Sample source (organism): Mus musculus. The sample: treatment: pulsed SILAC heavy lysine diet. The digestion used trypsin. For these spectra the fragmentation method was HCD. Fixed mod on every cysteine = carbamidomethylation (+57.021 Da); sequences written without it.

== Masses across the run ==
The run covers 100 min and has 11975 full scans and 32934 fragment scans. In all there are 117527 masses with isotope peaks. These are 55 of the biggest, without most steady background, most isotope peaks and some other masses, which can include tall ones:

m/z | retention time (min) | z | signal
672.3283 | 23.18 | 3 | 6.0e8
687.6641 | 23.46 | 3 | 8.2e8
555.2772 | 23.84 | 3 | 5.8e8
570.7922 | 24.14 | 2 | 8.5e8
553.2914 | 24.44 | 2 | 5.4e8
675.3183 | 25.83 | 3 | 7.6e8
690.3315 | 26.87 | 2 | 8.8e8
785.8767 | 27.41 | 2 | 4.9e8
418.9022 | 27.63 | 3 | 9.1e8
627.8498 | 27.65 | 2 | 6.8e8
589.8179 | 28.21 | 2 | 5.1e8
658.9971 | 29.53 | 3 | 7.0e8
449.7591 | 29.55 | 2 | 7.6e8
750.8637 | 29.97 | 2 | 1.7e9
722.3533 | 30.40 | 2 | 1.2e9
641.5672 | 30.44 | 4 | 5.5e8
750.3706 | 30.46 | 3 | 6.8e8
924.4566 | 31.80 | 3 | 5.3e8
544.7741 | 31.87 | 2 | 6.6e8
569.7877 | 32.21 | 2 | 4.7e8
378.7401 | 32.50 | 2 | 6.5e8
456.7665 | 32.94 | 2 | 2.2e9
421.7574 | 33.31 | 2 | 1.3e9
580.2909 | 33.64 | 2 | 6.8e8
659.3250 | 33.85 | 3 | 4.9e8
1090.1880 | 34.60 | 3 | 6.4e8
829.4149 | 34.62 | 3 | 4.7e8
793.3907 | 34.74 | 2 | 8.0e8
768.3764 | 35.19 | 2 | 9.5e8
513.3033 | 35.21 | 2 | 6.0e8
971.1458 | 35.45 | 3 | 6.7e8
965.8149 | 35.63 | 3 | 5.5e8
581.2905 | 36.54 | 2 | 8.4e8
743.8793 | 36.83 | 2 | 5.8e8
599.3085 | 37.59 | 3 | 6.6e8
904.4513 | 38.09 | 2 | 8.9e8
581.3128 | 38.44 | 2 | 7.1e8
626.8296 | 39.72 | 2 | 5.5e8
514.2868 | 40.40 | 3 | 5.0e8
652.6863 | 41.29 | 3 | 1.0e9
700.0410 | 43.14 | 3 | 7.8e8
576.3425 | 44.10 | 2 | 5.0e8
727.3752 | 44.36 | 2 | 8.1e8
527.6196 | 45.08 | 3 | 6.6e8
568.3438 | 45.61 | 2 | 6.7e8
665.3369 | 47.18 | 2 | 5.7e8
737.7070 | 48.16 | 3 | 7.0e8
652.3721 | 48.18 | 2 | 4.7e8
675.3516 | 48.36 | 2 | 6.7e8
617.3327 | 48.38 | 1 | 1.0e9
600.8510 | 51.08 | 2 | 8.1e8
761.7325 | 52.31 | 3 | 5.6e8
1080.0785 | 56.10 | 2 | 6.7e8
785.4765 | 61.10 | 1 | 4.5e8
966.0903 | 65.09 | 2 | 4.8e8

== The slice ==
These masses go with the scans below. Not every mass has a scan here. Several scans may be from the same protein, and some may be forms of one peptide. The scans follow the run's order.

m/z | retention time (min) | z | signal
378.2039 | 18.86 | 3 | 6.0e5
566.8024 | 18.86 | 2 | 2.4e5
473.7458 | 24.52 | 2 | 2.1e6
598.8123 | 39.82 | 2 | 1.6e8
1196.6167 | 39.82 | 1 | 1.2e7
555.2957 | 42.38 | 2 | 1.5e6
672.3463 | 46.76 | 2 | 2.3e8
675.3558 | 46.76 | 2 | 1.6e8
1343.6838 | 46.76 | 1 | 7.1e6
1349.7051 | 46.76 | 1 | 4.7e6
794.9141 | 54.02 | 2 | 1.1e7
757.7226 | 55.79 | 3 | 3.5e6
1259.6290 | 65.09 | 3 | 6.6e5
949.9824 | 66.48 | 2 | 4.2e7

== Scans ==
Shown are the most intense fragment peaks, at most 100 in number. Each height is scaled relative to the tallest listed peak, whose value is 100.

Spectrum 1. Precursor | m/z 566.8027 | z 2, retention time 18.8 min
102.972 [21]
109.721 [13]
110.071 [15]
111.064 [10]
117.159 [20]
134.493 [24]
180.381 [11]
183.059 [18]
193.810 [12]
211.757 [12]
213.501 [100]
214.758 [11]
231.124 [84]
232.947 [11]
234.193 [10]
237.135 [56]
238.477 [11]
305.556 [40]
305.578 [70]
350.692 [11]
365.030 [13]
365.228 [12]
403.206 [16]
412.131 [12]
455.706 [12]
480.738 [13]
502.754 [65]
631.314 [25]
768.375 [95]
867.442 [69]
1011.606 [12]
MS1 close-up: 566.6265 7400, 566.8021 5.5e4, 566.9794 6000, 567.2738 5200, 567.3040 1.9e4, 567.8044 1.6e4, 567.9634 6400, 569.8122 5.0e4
Fragment annotation:
403.21 → y3 +NNR
631.31 → y5 +LD
768.38 → y6 +H
867.44 → y7 +V
502.75 → y8^2 +H
365.23 → b3 +KHV
110.07 → Imm-H
Top hit: KHVHLDNNR
Assignment confidence: 99%
Protein: Chondroadherin (Chad, O55226)

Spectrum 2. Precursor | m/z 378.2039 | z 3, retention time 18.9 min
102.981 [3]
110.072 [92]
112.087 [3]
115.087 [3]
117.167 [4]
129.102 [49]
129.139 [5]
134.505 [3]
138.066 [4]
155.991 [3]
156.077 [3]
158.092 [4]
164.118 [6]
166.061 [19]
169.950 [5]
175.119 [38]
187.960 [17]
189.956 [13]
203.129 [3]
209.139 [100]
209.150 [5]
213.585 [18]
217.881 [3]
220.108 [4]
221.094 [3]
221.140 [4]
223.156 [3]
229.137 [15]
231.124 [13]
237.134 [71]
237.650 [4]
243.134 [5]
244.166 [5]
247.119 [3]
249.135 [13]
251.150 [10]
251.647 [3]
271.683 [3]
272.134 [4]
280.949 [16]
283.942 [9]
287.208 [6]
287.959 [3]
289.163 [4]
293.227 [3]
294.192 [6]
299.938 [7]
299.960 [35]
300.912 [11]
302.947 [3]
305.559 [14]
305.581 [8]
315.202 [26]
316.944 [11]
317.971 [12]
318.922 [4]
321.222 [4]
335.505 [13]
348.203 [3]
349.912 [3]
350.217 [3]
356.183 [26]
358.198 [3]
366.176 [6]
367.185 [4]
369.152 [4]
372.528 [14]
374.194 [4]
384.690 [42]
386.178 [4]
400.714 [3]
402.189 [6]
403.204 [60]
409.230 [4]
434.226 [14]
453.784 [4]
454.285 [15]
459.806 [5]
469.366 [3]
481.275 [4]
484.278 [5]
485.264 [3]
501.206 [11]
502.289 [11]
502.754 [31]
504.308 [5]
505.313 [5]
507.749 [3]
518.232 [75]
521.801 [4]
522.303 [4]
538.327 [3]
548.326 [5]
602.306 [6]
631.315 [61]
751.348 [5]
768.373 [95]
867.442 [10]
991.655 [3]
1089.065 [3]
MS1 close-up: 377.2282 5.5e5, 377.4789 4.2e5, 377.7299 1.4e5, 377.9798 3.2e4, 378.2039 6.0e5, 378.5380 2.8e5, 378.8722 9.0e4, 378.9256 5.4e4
The same neutral mass as scan 1, in a different charge state and at about the same time. The peaks in common include that scan's y3, y5, y6, y7 and y8^2.
Fragment annotation:
175.12 → y1 +R
289.16 → y2 +N
403.20 → y3 +N
518.23 → y4 +D
631.32 → y5 +L
768.37 → y6 +H
384.69 → y6^2
867.44 → y7 +V
434.23 → y7^2
502.75 → y8^2 +H
335.51 → y8^3
502.29 → b4
251.65 → b4^2
158.09 → y1-NH3
272.13 → y2-NH3
386.18 → y3-NH3
501.21 → y4-NH3
751.35 → y6-NH3
249.14 → b2-NH3
348.20 → b3-NH3
484.28 → b4-H2O
485.26 → b4-NH3
243.13 → b4-NH3^2
372.53 → p-NH3^3
209.14 → internal-HV-CO
223.16 → internal-HL-CO
237.13 → internal-HV
251.15 → internal-HL
350.22 → internal-VHL
366.18 → internal-HLD
374.19 → internal-HVH
110.07 → Imm-H
112.09 → Imm-R-NH3
Top hit: KHVHLDNNR
Assignment confidence: 99%
Protein: Chondroadherin (Chad, O55226)

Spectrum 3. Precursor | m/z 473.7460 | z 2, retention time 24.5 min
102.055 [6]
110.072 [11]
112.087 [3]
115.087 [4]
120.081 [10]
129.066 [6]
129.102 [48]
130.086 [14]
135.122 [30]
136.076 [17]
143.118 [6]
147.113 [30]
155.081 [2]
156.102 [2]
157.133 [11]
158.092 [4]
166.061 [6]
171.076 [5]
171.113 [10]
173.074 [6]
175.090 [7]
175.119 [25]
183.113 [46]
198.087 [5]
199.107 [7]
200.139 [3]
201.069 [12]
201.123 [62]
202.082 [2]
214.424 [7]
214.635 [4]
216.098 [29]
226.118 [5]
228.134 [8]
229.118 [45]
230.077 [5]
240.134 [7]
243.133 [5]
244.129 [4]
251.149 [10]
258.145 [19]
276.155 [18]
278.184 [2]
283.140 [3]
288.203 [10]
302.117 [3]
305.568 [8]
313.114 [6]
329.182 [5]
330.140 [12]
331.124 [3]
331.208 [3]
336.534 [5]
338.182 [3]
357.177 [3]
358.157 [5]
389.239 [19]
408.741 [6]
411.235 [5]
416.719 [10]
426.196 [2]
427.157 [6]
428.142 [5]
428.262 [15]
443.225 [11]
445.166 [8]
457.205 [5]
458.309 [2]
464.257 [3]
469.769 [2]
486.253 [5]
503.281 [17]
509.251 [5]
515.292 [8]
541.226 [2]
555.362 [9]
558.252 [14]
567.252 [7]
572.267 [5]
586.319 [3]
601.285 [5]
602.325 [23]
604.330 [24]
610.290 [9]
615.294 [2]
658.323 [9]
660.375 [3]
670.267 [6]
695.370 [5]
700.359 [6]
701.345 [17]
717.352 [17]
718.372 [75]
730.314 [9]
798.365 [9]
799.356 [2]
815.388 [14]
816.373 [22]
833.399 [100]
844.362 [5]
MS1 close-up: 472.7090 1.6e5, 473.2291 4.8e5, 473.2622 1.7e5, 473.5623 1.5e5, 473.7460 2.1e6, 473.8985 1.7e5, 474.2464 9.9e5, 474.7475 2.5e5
Fragment annotation:
147.11 → y1 +K
276.16 → y2 +E
389.24 → y3 +L
503.28 → y4 +N
604.33 → y5 +T
718.37 → y6 +N
833.40 → y7 +D
229.12 → b2 +LD
558.25 → b5 +NTN
129.10 → y1-H2O
130.09 → y1-NH3
258.15 → y2-H2O
486.25 → y4-NH3
586.32 → y5-H2O
700.36 → y6-H2O
701.35 → y6-NH3
815.39 → y7-H2O
816.37 → y7-NH3
426.20 → b4-H2O
541.23 → b5-NH3
201.12 → a2
198.09 → internal-NT-H2O
200.14 → internal-NL-CO
202.08 → internal-DN-CO
216.10 → internal-NT
228.13 → internal-NL
230.08 → internal-DN
243.13 → internal-LE
313.11 → internal-DNT-H2O
329.18 → internal-TNL
330.14 → internal-NTN
331.12 → internal-DNT
357.18 → internal-NLE
443.23 → internal-NTNL
445.17 → internal-DNTN
102.06 → Imm-E
Top hit: LDNTNLEK
Assignment confidence: 99%
Protein: Chondroadherin (Chad, O55226)

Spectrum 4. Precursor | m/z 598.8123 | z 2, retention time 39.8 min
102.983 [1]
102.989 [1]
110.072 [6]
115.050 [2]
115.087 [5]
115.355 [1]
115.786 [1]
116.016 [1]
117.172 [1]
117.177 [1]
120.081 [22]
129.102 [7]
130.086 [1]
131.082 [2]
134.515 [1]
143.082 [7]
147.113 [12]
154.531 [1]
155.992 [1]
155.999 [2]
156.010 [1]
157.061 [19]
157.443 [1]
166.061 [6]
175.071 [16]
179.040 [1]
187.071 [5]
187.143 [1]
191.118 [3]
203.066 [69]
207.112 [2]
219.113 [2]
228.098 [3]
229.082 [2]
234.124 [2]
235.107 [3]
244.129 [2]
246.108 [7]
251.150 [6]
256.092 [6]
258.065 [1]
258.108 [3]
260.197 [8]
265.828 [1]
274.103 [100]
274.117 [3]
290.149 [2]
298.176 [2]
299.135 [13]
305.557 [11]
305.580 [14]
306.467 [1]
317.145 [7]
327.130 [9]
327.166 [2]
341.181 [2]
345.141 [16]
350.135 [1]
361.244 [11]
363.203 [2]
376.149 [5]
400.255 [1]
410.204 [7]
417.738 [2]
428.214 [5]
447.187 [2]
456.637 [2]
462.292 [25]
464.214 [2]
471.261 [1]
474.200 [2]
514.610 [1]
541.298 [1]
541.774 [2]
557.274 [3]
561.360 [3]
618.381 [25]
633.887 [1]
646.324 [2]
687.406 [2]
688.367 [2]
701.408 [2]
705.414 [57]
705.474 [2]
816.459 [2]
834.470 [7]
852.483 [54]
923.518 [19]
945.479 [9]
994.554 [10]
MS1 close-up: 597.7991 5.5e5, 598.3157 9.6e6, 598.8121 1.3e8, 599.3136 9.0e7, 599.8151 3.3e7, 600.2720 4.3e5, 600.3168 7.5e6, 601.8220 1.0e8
Fragment annotation:
147.11 → y1 +K
260.20 → y2 +L
361.24 → y3 +T
462.29 → y4 +T
561.36 → y5 +V
618.38 → y6 +G
705.41 → y7 +S
852.48 → y8 +F
923.52 → y9 +A
994.55 → y10 +A
203.07 → b2 +SD
274.10 → b3 +A
345.14 → b4 +A
129.10 → y1-H2O
130.09 → y1-NH3
687.41 → y7-H2O
834.47 → y8-H2O
417.74 → y8-H2O^2
256.09 → b3-H2O
327.13 → b4-H2O
474.20 → b5-H2O
175.07 → a2
246.11 → a3
317.15 → a4
115.09 → internal-AA-CO
143.08 → internal-AA
187.07 → internal-DA
191.12 → internal-AF-CO
207.11 → internal-FS-CO
219.11 → internal-AF
235.11 → internal-FS
244.13 → internal-SGV
258.11 → internal-DAA
290.15 → internal-AAF
120.08 → Imm-F
Top hit: SDAAFSGVTTLK
Assignment confidence: 99%
Protein: Chondroadherin (Chad, O55226)

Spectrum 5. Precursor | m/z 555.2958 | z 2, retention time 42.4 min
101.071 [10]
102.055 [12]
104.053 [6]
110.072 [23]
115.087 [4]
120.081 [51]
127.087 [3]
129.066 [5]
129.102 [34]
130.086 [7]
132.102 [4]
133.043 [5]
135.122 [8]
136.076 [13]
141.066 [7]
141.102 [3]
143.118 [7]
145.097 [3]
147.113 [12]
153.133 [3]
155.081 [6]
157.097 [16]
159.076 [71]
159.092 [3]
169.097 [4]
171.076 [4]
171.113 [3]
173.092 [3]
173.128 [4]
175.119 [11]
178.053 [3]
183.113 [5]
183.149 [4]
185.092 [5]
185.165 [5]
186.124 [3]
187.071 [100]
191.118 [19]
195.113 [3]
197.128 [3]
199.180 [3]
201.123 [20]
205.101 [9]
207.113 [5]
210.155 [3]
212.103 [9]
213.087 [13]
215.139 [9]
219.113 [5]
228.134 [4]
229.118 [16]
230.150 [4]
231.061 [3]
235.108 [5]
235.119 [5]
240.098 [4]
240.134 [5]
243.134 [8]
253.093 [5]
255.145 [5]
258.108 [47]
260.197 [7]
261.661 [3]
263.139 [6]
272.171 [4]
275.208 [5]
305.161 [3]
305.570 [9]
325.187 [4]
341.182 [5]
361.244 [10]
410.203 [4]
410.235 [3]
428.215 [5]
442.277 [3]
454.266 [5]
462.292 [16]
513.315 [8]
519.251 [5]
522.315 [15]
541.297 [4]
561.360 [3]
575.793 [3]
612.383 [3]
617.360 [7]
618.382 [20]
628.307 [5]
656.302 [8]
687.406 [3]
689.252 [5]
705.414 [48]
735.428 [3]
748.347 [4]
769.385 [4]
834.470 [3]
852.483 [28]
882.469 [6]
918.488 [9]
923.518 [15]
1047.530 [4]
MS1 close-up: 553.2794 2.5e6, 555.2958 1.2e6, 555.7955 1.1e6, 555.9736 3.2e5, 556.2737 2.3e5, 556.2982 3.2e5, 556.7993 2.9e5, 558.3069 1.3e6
Relative to scan 4, the neutral mass is about 87.03 Da lighter. The peaks in common include scan 4's y2, y3, y4, y5, y6, y7, y8 and y9. Moved by the same mass: that scan's b3 to 187.07 (b2 here), b4 to 258.11 (b3 here).
Fragment annotation:
147.11 → y1 +K
260.20 → y2 +L
361.24 → y3 +T
462.29 → y4 +T
561.36 → y5 +V
618.38 → y6 +G
705.41 → y7 +S
852.48 → y8 +F
923.52 → y9 +A
187.07 → b2 +DA
258.11 → b3 +A
129.10 → y1-H2O
130.09 → y1-NH3
687.41 → y7-H2O
834.47 → y8-H2O
240.10 → b3-H2O
159.08 → a2
157.10 → internal-GV
173.13 → internal-VT-CO
183.11 → internal-VT-H2O
191.12 → internal-AF-CO
197.13 → internal-TL-H2O
201.12 → internal-VT
207.11 → internal-FS-CO
215.14 → internal-TL
219.11 → internal-AF
235.11 → internal-FS
120.08 → Imm-F
Top hit: DAAFSGVTTLK
Assignment confidence: 99%
Protein: Chondroadherin (Chad, O55226)

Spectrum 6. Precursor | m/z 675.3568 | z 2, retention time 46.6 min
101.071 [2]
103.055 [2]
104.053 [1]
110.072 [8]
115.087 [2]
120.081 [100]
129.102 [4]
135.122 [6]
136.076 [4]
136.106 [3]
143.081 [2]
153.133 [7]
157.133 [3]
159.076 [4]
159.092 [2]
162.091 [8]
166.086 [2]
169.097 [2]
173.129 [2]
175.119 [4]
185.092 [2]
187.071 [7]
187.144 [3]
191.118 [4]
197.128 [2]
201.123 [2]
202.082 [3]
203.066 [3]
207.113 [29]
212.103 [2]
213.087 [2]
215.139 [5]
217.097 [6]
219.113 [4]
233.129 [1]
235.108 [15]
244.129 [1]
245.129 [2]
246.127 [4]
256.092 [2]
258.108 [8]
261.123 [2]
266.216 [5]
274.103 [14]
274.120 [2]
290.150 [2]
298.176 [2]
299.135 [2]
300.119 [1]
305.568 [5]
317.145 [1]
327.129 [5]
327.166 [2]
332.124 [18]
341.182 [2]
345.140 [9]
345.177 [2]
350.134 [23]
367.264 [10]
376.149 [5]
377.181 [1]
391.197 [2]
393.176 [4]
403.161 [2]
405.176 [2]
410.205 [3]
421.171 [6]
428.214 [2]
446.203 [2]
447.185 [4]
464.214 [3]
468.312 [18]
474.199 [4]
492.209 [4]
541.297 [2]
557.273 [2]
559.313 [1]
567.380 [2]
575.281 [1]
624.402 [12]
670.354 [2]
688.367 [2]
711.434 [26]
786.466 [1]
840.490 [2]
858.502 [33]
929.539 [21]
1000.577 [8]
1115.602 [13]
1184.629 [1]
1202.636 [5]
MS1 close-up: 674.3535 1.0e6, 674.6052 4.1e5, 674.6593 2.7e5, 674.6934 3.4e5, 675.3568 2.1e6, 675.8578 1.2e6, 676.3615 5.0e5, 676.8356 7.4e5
Fragment annotation:
153.13 → y1 +K[Label:13C(6)]
266.22 → y2 +L
367.26 → y3 +T
468.31 → y4 +T
567.38 → y5 +V
624.40 → y6 +G
711.43 → y7 +S
858.50 → y8 +F
929.54 → y9 +A
1000.58 → y10 +A
1115.60 → y11 +D
1202.64 → y12 +S
235.11 → b2 +FS
350.13 → b3 +D
421.17 → b4 +A
492.21 → b5 +A
135.12 → y1-H2O
136.11 → y1-NH3
840.49 → y8-H2O
1184.63 → y12-H2O
217.10 → b2-H2O
332.12 → b3-H2O
403.16 → b4-H2O
474.20 → b5-H2O
207.11 → a2
393.18 → a4
464.21 → a5
115.09 → internal-AA-CO
143.08 → internal-AA
159.08 → internal-DA-CO
173.13 → internal-VT-CO
187.07 → internal-DA
187.14 → internal-TL-CO
191.12 → internal-AF-CO
197.13 → internal-TL-H2O
201.12 → internal-VT
203.07 → internal-SD
215.14 → internal-TL
219.11 → internal-AF
244.13 → internal-SGV
256.09 → internal-SDA-H2O
258.11 → internal-DAA
274.10 → internal-SDA
290.15 → internal-AAF
345.14 → internal-SDAA
345.18 → internal-SGVT
377.18 → internal-AAFS
391.20 → internal-FSGV
405.18 → internal-DAAF
120.08 → Imm-F
Top hit: FSDAAFSGVTTLK[Label:13C(6)]
Assignment confidence: 99%
Protein: Chondroadherin (Chad, O55226)

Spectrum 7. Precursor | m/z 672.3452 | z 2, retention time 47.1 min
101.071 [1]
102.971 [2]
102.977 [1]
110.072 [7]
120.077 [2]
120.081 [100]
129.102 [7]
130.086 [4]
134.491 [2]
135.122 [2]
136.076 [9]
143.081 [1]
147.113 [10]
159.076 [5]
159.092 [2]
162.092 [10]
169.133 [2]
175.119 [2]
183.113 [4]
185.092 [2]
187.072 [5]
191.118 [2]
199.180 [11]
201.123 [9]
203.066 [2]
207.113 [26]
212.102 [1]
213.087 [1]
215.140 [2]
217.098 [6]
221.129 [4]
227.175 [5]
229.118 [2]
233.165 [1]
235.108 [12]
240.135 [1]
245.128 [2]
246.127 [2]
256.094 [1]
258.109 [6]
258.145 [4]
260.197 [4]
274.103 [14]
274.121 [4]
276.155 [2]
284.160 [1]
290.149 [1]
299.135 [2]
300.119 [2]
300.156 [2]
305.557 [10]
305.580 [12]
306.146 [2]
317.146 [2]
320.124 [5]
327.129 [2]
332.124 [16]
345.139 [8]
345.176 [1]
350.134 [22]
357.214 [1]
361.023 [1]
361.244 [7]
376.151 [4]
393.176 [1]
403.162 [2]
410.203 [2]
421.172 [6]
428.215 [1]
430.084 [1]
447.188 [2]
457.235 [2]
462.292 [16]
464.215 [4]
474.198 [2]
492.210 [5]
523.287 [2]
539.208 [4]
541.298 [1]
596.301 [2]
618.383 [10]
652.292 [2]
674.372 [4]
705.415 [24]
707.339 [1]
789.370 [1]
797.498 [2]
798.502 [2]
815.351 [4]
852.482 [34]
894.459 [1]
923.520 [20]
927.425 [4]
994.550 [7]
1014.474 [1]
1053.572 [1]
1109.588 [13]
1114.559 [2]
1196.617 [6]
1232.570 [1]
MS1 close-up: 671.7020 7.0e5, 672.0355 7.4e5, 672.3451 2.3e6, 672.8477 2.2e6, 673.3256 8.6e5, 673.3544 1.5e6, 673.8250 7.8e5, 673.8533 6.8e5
Compared with scan 6, this peptide measures about 6.02 Da lighter. Shared peaks include scan 6's b2, b3, b4 and b5. Shifted by that mass: scan 6's y1 to 147.11, y2 to 260.20, y3 to 361.24, y4 to 462.29, y6 to 618.38.
Fragment annotation:
147.11 → y1 +K
260.20 → y2 +L
361.24 → y3 +T
462.29 → y4 +T
618.38 → y6 +GV
705.42 → y7 +S
852.48 → y8 +F
923.52 → y9 +A
994.55 → y10 +A
1109.59 → y11 +D
1196.62 → y12 +S
235.11 → b2 +FS
350.13 → b3 +D
421.17 → b4 +A
492.21 → b5 +A
129.10 → y1-H2O
130.09 → y1-NH3
217.10 → b2-H2O
332.12 → b3-H2O
403.16 → b4-H2O
474.20 → b5-H2O
207.11 → a2
393.18 → a4
464.22 → a5
143.08 → internal-AA
159.08 → internal-DA-CO
183.11 → internal-VT-H2O
187.07 → internal-DA
201.12 → internal-VT
203.07 → internal-SD
215.14 → internal-TL
240.14 → internal-GVT-H2O
256.09 → internal-SDA-H2O
258.11 → internal-DAA
258.15 → internal-GVT
274.10 → internal-SDA
290.15 → internal-AAF
306.15 → internal-AFS
345.14 → internal-SDAA
345.18 → internal-SGVT
120.08 → Imm-F
Top hit: FSDAAFSGVTTLK
Assignment confidence: 99%
Protein: Chondroadherin (Chad, O55226)

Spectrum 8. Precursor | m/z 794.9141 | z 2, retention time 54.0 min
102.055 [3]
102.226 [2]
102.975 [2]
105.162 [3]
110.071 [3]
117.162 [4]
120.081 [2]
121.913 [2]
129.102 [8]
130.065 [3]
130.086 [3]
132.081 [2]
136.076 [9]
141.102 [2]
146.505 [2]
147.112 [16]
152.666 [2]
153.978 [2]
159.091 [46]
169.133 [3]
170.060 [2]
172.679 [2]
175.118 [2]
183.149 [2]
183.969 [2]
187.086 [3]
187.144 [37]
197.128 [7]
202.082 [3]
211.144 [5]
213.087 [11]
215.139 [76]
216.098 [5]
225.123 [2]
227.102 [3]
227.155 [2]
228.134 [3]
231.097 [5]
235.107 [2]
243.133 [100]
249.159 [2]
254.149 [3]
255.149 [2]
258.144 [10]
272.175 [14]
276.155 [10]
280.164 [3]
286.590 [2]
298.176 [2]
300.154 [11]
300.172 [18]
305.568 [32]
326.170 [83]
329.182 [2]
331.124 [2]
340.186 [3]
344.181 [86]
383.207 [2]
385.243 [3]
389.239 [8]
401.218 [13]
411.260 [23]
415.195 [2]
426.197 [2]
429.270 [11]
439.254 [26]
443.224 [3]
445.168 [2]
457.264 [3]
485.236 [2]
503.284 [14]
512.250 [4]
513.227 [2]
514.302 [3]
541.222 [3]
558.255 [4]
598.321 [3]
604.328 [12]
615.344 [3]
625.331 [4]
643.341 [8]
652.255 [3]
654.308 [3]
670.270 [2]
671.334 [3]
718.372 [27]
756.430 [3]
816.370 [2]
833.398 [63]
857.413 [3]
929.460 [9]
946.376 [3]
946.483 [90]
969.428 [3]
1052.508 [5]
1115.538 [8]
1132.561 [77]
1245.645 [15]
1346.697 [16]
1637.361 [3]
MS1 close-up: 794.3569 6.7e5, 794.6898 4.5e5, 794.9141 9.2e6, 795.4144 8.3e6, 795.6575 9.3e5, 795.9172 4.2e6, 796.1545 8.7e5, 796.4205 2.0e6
Relative to scan 3, the neutral mass is about 642.34 Da heavier. Recurring here: that scan's y1, y2, y3, y4, y5, y6 and y7.
Fragment annotation:
147.11 → y1 +K
276.16 → y2 +E
389.24 → y3 +L
503.28 → y4 +N
604.33 → y5 +T
718.37 → y6 +N
833.40 → y7 +D
946.48 → y8 +L
1132.56 → y9 +W
1245.65 → y10 +L
1346.70 → y11 +T
243.13 → b2 +LE
344.18 → b3 +T
457.26 → b4 +L
643.34 → b5 +W
756.43 → b6 +L
129.10 → y1-H2O
130.09 → y1-NH3
258.14 → y2-H2O
816.37 → y7-NH3
929.46 → y8-NH3
1115.54 → y9-NH3
225.12 → b2-H2O
326.17 → b3-H2O
439.25 → b4-H2O
625.33 → b5-H2O
215.14 → a2
429.27 → a4
615.34 → a5
213.09 → internal-ET-H2O
216.10 → internal-NT
228.13 → internal-NL
231.10 → internal-ET
272.18 → internal-LW-CO
300.17 → internal-LW
329.18 → internal-TNL
331.12 → internal-DNT
383.21 → internal-TLW-H2O
401.22 → internal-TLW
415.20 → internal-WLD
443.22 → internal-NTNL
445.17 → internal-DNTN
514.30 → internal-TLWL
102.06 → Imm-E
159.09 → Imm-W
Top hit: LETLWLDNTNLEK
Assignment confidence: 99%
Protein: Chondroadherin (Chad, O55226)

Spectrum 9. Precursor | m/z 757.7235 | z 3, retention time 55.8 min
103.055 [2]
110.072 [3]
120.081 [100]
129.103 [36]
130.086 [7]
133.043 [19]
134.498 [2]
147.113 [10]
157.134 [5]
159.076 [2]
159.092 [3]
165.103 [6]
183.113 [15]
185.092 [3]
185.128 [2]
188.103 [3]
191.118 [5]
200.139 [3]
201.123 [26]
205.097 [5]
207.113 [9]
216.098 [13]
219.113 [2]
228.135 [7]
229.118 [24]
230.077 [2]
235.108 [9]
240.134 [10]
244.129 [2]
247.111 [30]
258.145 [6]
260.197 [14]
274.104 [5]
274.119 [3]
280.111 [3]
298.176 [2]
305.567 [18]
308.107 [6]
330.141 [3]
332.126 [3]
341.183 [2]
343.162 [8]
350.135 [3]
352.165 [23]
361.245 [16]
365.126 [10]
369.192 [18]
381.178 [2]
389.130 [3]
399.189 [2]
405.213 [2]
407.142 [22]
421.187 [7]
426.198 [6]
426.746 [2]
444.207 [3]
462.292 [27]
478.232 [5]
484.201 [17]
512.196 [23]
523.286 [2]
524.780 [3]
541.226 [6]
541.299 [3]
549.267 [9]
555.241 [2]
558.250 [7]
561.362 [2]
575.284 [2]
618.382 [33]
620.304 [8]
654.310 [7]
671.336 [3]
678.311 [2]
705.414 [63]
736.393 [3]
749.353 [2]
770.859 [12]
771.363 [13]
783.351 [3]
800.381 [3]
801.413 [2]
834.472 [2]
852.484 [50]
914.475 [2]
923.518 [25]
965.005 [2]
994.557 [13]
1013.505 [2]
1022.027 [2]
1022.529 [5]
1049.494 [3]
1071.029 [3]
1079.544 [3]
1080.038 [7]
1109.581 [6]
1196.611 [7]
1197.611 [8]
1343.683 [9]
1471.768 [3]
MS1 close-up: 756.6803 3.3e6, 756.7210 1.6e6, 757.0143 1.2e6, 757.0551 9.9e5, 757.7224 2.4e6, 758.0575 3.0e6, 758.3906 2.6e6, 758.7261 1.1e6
Against scan 7, the neutral mass is about 927.47 Da heavier. The peaks in common include scan 7's y4, y6, y7, y8, y9, y10, y11 and y12.
Fragment annotation:
147.11 → y1 +K
260.20 → y2 +L
361.25 → y3 +T
462.29 → y4 +T
561.36 → y5 +V
618.38 → y6 +G
705.41 → y7 +S
852.48 → y8 +F
426.75 → y8^2
923.52 → y9 +A
994.56 → y10 +A
1109.58 → y11 +D
1196.61 → y12 +S
1343.68 → y13 +F
1471.77 → y14 +K
736.39 → y14^2
914.48 → y17^2 +NLE
965.01 → y18^2 +T
1022.03 → y19^2 +N
1079.54 → y20^2 +D
229.12 → b2 +LD
343.16 → b3 +N
444.21 → b4 +T
558.25 → b5 +N
671.34 → b6 +L
800.38 → b7 +E
129.10 → y1-H2O
130.09 → y1-NH3
834.47 → y8-H2O
1013.51 → y19-NH3^2
1071.03 → y20-NH3^2
426.20 → b4-H2O
541.23 → b5-NH3
654.31 → b6-NH3
783.35 → b7-NH3
201.12 → a2
188.10 → internal-NT-CO
191.12 → internal-AF-CO
200.14 → internal-NL-CO
207.11 → internal-FS-CO
216.10 → internal-NT
219.11 → internal-AF
228.14 → internal-NL
230.08 → internal-DN
235.11 → internal-FS
240.13 → internal-EK-H2O
244.13 → internal-SGV
258.15 → internal-EK
274.10 → internal-SDA
330.14 → internal-NTN
332.13 → internal-FSD-H2O
350.14 → internal-FSD
405.21 → internal-EKF
478.23 → internal-KFSD
120.08 → Imm-F
1080.04 → y20^2 isotope
1197.61 → y12 isotope
Top hit: LDNTNLEKFSDAAFSGVTTLK
Assignment confidence: 99%
Protein: Chondroadherin (Chad, O55226)

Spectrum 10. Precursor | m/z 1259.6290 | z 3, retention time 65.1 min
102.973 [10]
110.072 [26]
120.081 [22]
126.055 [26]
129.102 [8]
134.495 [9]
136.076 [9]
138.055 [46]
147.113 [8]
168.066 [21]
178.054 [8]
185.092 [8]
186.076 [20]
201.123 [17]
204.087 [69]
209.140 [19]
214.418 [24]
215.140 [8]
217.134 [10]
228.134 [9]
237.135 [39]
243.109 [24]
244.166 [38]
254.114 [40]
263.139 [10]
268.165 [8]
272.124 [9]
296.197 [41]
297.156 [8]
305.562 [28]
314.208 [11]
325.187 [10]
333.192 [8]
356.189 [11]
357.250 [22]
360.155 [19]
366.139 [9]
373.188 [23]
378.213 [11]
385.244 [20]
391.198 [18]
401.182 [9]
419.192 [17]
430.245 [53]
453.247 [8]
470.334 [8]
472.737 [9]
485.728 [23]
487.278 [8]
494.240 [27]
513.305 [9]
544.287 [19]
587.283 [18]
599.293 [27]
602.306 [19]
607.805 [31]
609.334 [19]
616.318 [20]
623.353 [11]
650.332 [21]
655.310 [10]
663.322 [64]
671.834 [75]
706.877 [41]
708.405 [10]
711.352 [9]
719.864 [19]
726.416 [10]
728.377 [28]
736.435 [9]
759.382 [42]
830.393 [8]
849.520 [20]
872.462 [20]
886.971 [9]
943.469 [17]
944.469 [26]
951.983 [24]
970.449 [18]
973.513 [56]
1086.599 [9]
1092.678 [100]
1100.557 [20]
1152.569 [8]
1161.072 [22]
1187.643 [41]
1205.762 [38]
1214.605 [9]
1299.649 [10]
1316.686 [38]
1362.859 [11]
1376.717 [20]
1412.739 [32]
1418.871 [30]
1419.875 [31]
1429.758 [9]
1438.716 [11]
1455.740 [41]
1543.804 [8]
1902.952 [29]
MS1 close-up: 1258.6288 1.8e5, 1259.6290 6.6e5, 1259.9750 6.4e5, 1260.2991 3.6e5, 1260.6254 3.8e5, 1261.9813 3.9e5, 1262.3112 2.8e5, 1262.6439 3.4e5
Fragment annotation:
147.11 → y1 +K
333.19 → y2 +W
430.25 → y3 +P
544.29 → y4 +N
759.38 → y6 +TN
872.46 → y7 +L
973.51 → y8 +T
1086.60 → y9 +L
1187.64 → y10 +T
1316.69 → y11 +E
1429.76 → y12 +L
1543.80 → y13 +N
1902.95 → y16 +PFD
951.98 → y16^2
1161.07 → y20^2
237.14 → b2 +HV
487.28 → b4 +HL
602.31 → b5 +D
494.24 → b8^2 +N[Deamidated]NR
1100.56 → b9 +L
1214.61 → b10 +N
607.81 → b10^2
671.83 → b11^2 +Q
1455.74 → b12 +L
728.38 → b12^2
129.10 → y1-H2O
1299.65 → y11-NH3
650.33 → y11-NH3^2
1412.74 → y12-NH3
706.88 → y12-NH3^2
943.47 → y16-NH3^2
1152.57 → y20-NH3^2
970.45 → b8-NH3
485.73 → b8-NH3^2
599.29 → b10-NH3^2
663.32 → b11-NH3^2
1438.72 → b12-NH3
719.86 → b12-NH3^2
209.14 → a2
185.09 → internal-PS
215.14 → internal-TL
228.13 → internal-LN
243.11 → internal-NQ
254.11 → internal-PSS-H2O
272.12 → internal-PSS
360.16 → internal-PFD
419.19 → internal-PSSF
453.25 → internal-NQLP
587.28 → internal-PFDNL
110.07 → Imm-H
120.08 → Imm-F
Top hit: HVHLDN[Deamidated]NRLNQLPSSFPFDNLETLTLTNNPWK via the M+1 peak
Assignment confidence: 55%
Alternatives: HVHLDNN[Deamidated]RLNQLPSSFPFDNLETLTLTNNPWK via the M+1 peak (confidence 30%)
Protein: Chondroadherin (Chad, O55226)

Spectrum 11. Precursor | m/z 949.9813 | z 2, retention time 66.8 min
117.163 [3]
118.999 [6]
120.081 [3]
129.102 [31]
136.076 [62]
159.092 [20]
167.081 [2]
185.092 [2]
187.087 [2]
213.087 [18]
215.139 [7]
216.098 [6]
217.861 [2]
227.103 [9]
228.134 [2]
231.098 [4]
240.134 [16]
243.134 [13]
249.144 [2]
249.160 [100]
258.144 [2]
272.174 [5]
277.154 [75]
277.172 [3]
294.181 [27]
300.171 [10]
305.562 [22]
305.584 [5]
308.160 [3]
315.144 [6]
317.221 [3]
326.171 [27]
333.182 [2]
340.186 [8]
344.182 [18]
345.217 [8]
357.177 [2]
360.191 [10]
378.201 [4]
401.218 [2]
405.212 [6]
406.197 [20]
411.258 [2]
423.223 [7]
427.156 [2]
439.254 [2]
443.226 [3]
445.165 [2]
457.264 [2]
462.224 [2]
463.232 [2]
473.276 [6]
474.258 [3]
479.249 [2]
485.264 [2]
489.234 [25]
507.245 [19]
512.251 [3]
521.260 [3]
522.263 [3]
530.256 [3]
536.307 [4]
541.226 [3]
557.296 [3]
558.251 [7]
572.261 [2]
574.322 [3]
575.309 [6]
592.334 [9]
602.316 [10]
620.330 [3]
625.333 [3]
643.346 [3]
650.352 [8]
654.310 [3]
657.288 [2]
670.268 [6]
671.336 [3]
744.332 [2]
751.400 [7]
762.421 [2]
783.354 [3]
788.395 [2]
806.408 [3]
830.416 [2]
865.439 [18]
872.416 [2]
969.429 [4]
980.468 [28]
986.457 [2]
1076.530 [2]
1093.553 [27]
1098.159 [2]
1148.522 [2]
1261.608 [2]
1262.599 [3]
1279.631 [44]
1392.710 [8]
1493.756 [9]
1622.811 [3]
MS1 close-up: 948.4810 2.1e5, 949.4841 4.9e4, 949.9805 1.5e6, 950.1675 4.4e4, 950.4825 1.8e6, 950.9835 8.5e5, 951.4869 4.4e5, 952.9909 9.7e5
Fragment annotation:
294.18 → y2 +KF
423.22 → y3 +E
536.31 → y4 +L
650.35 → y5 +N
751.40 → y6 +T
865.44 → y7 +N
980.47 → y8 +D
1093.55 → y9 +L
1279.63 → y10 +W
1392.71 → y11 +L
1493.76 → y12 +T
1622.81 → y13 +E
277.15 → b2 +YL
406.20 → b3 +E
507.25 → b4 +T
620.33 → b5 +L
806.41 → b6 +W
405.21 → y3-H2O
1076.53 → y9-NH3
1262.60 → y10-NH3
489.23 → b4-H2O
602.32 → b5-H2O
788.40 → b6-H2O
249.16 → a2
378.20 → a3
479.25 → a4
592.33 → a5
213.09 → internal-ET-H2O
215.14 → internal-TL
216.10 → internal-NT
228.13 → internal-NL
231.10 → internal-ET
240.13 → internal-EK-H2O
243.13 → internal-LE
258.14 → internal-EK
272.17 → internal-LW-CO
300.17 → internal-LW
326.17 → internal-LET-H2O
344.18 → internal-LET
357.18 → internal-NLE
401.22 → internal-TLW
443.23 → internal-NTNL
445.17 → internal-DNTN
457.26 → internal-LETL
120.08 → Imm-F
136.08 → Imm-Y
159.09 → Imm-W
Top hit: YLETLWLDNTNLEKF
Assignment confidence: 99%
Protein: Chondroadherin (Chad, O55226)

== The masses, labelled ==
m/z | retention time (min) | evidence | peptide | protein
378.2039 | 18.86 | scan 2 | KHVHLDNNR | Chad
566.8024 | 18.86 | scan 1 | KHVHLDNNR | Chad
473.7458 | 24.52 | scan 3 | LDNTNLEK | Chad
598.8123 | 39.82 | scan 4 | SDAAFSGVTTLK | Chad
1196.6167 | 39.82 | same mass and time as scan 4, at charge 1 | SDAAFSGVTTLK | Chad
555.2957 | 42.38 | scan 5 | DAAFSGVTTLK | Chad
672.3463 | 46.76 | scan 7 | FSDAAFSGVTTLK | Chad
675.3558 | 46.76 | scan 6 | FSDAAFSGVTTLK[Label:13C(6)] | Chad
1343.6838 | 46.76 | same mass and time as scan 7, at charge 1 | FSDAAFSGVTTLK | Chad
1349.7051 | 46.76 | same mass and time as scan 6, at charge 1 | FSDAAFSGVTTLK[Label:13C(6)] | Chad
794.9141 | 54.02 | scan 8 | LETLWLDNTNLEK | Chad
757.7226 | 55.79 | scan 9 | LDNTNLEKFSDAAFSGVTTLK | Chad
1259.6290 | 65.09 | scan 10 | HVHLDN[Deamidated]NRLNQLPSSFPFDNLETLTLTNNPWK via the M+1 peak (uncertain) | Chad
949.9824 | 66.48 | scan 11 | YLETLWLDNTNLEKF | Chad

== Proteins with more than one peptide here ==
- Scans 1, 2, 3, 4, 5, 6, 7, 8, 9, 10 and 11: 9 peptides of Chondroadherin (Chad, O55226). These scans cover residues 244-302 of its 358 residues.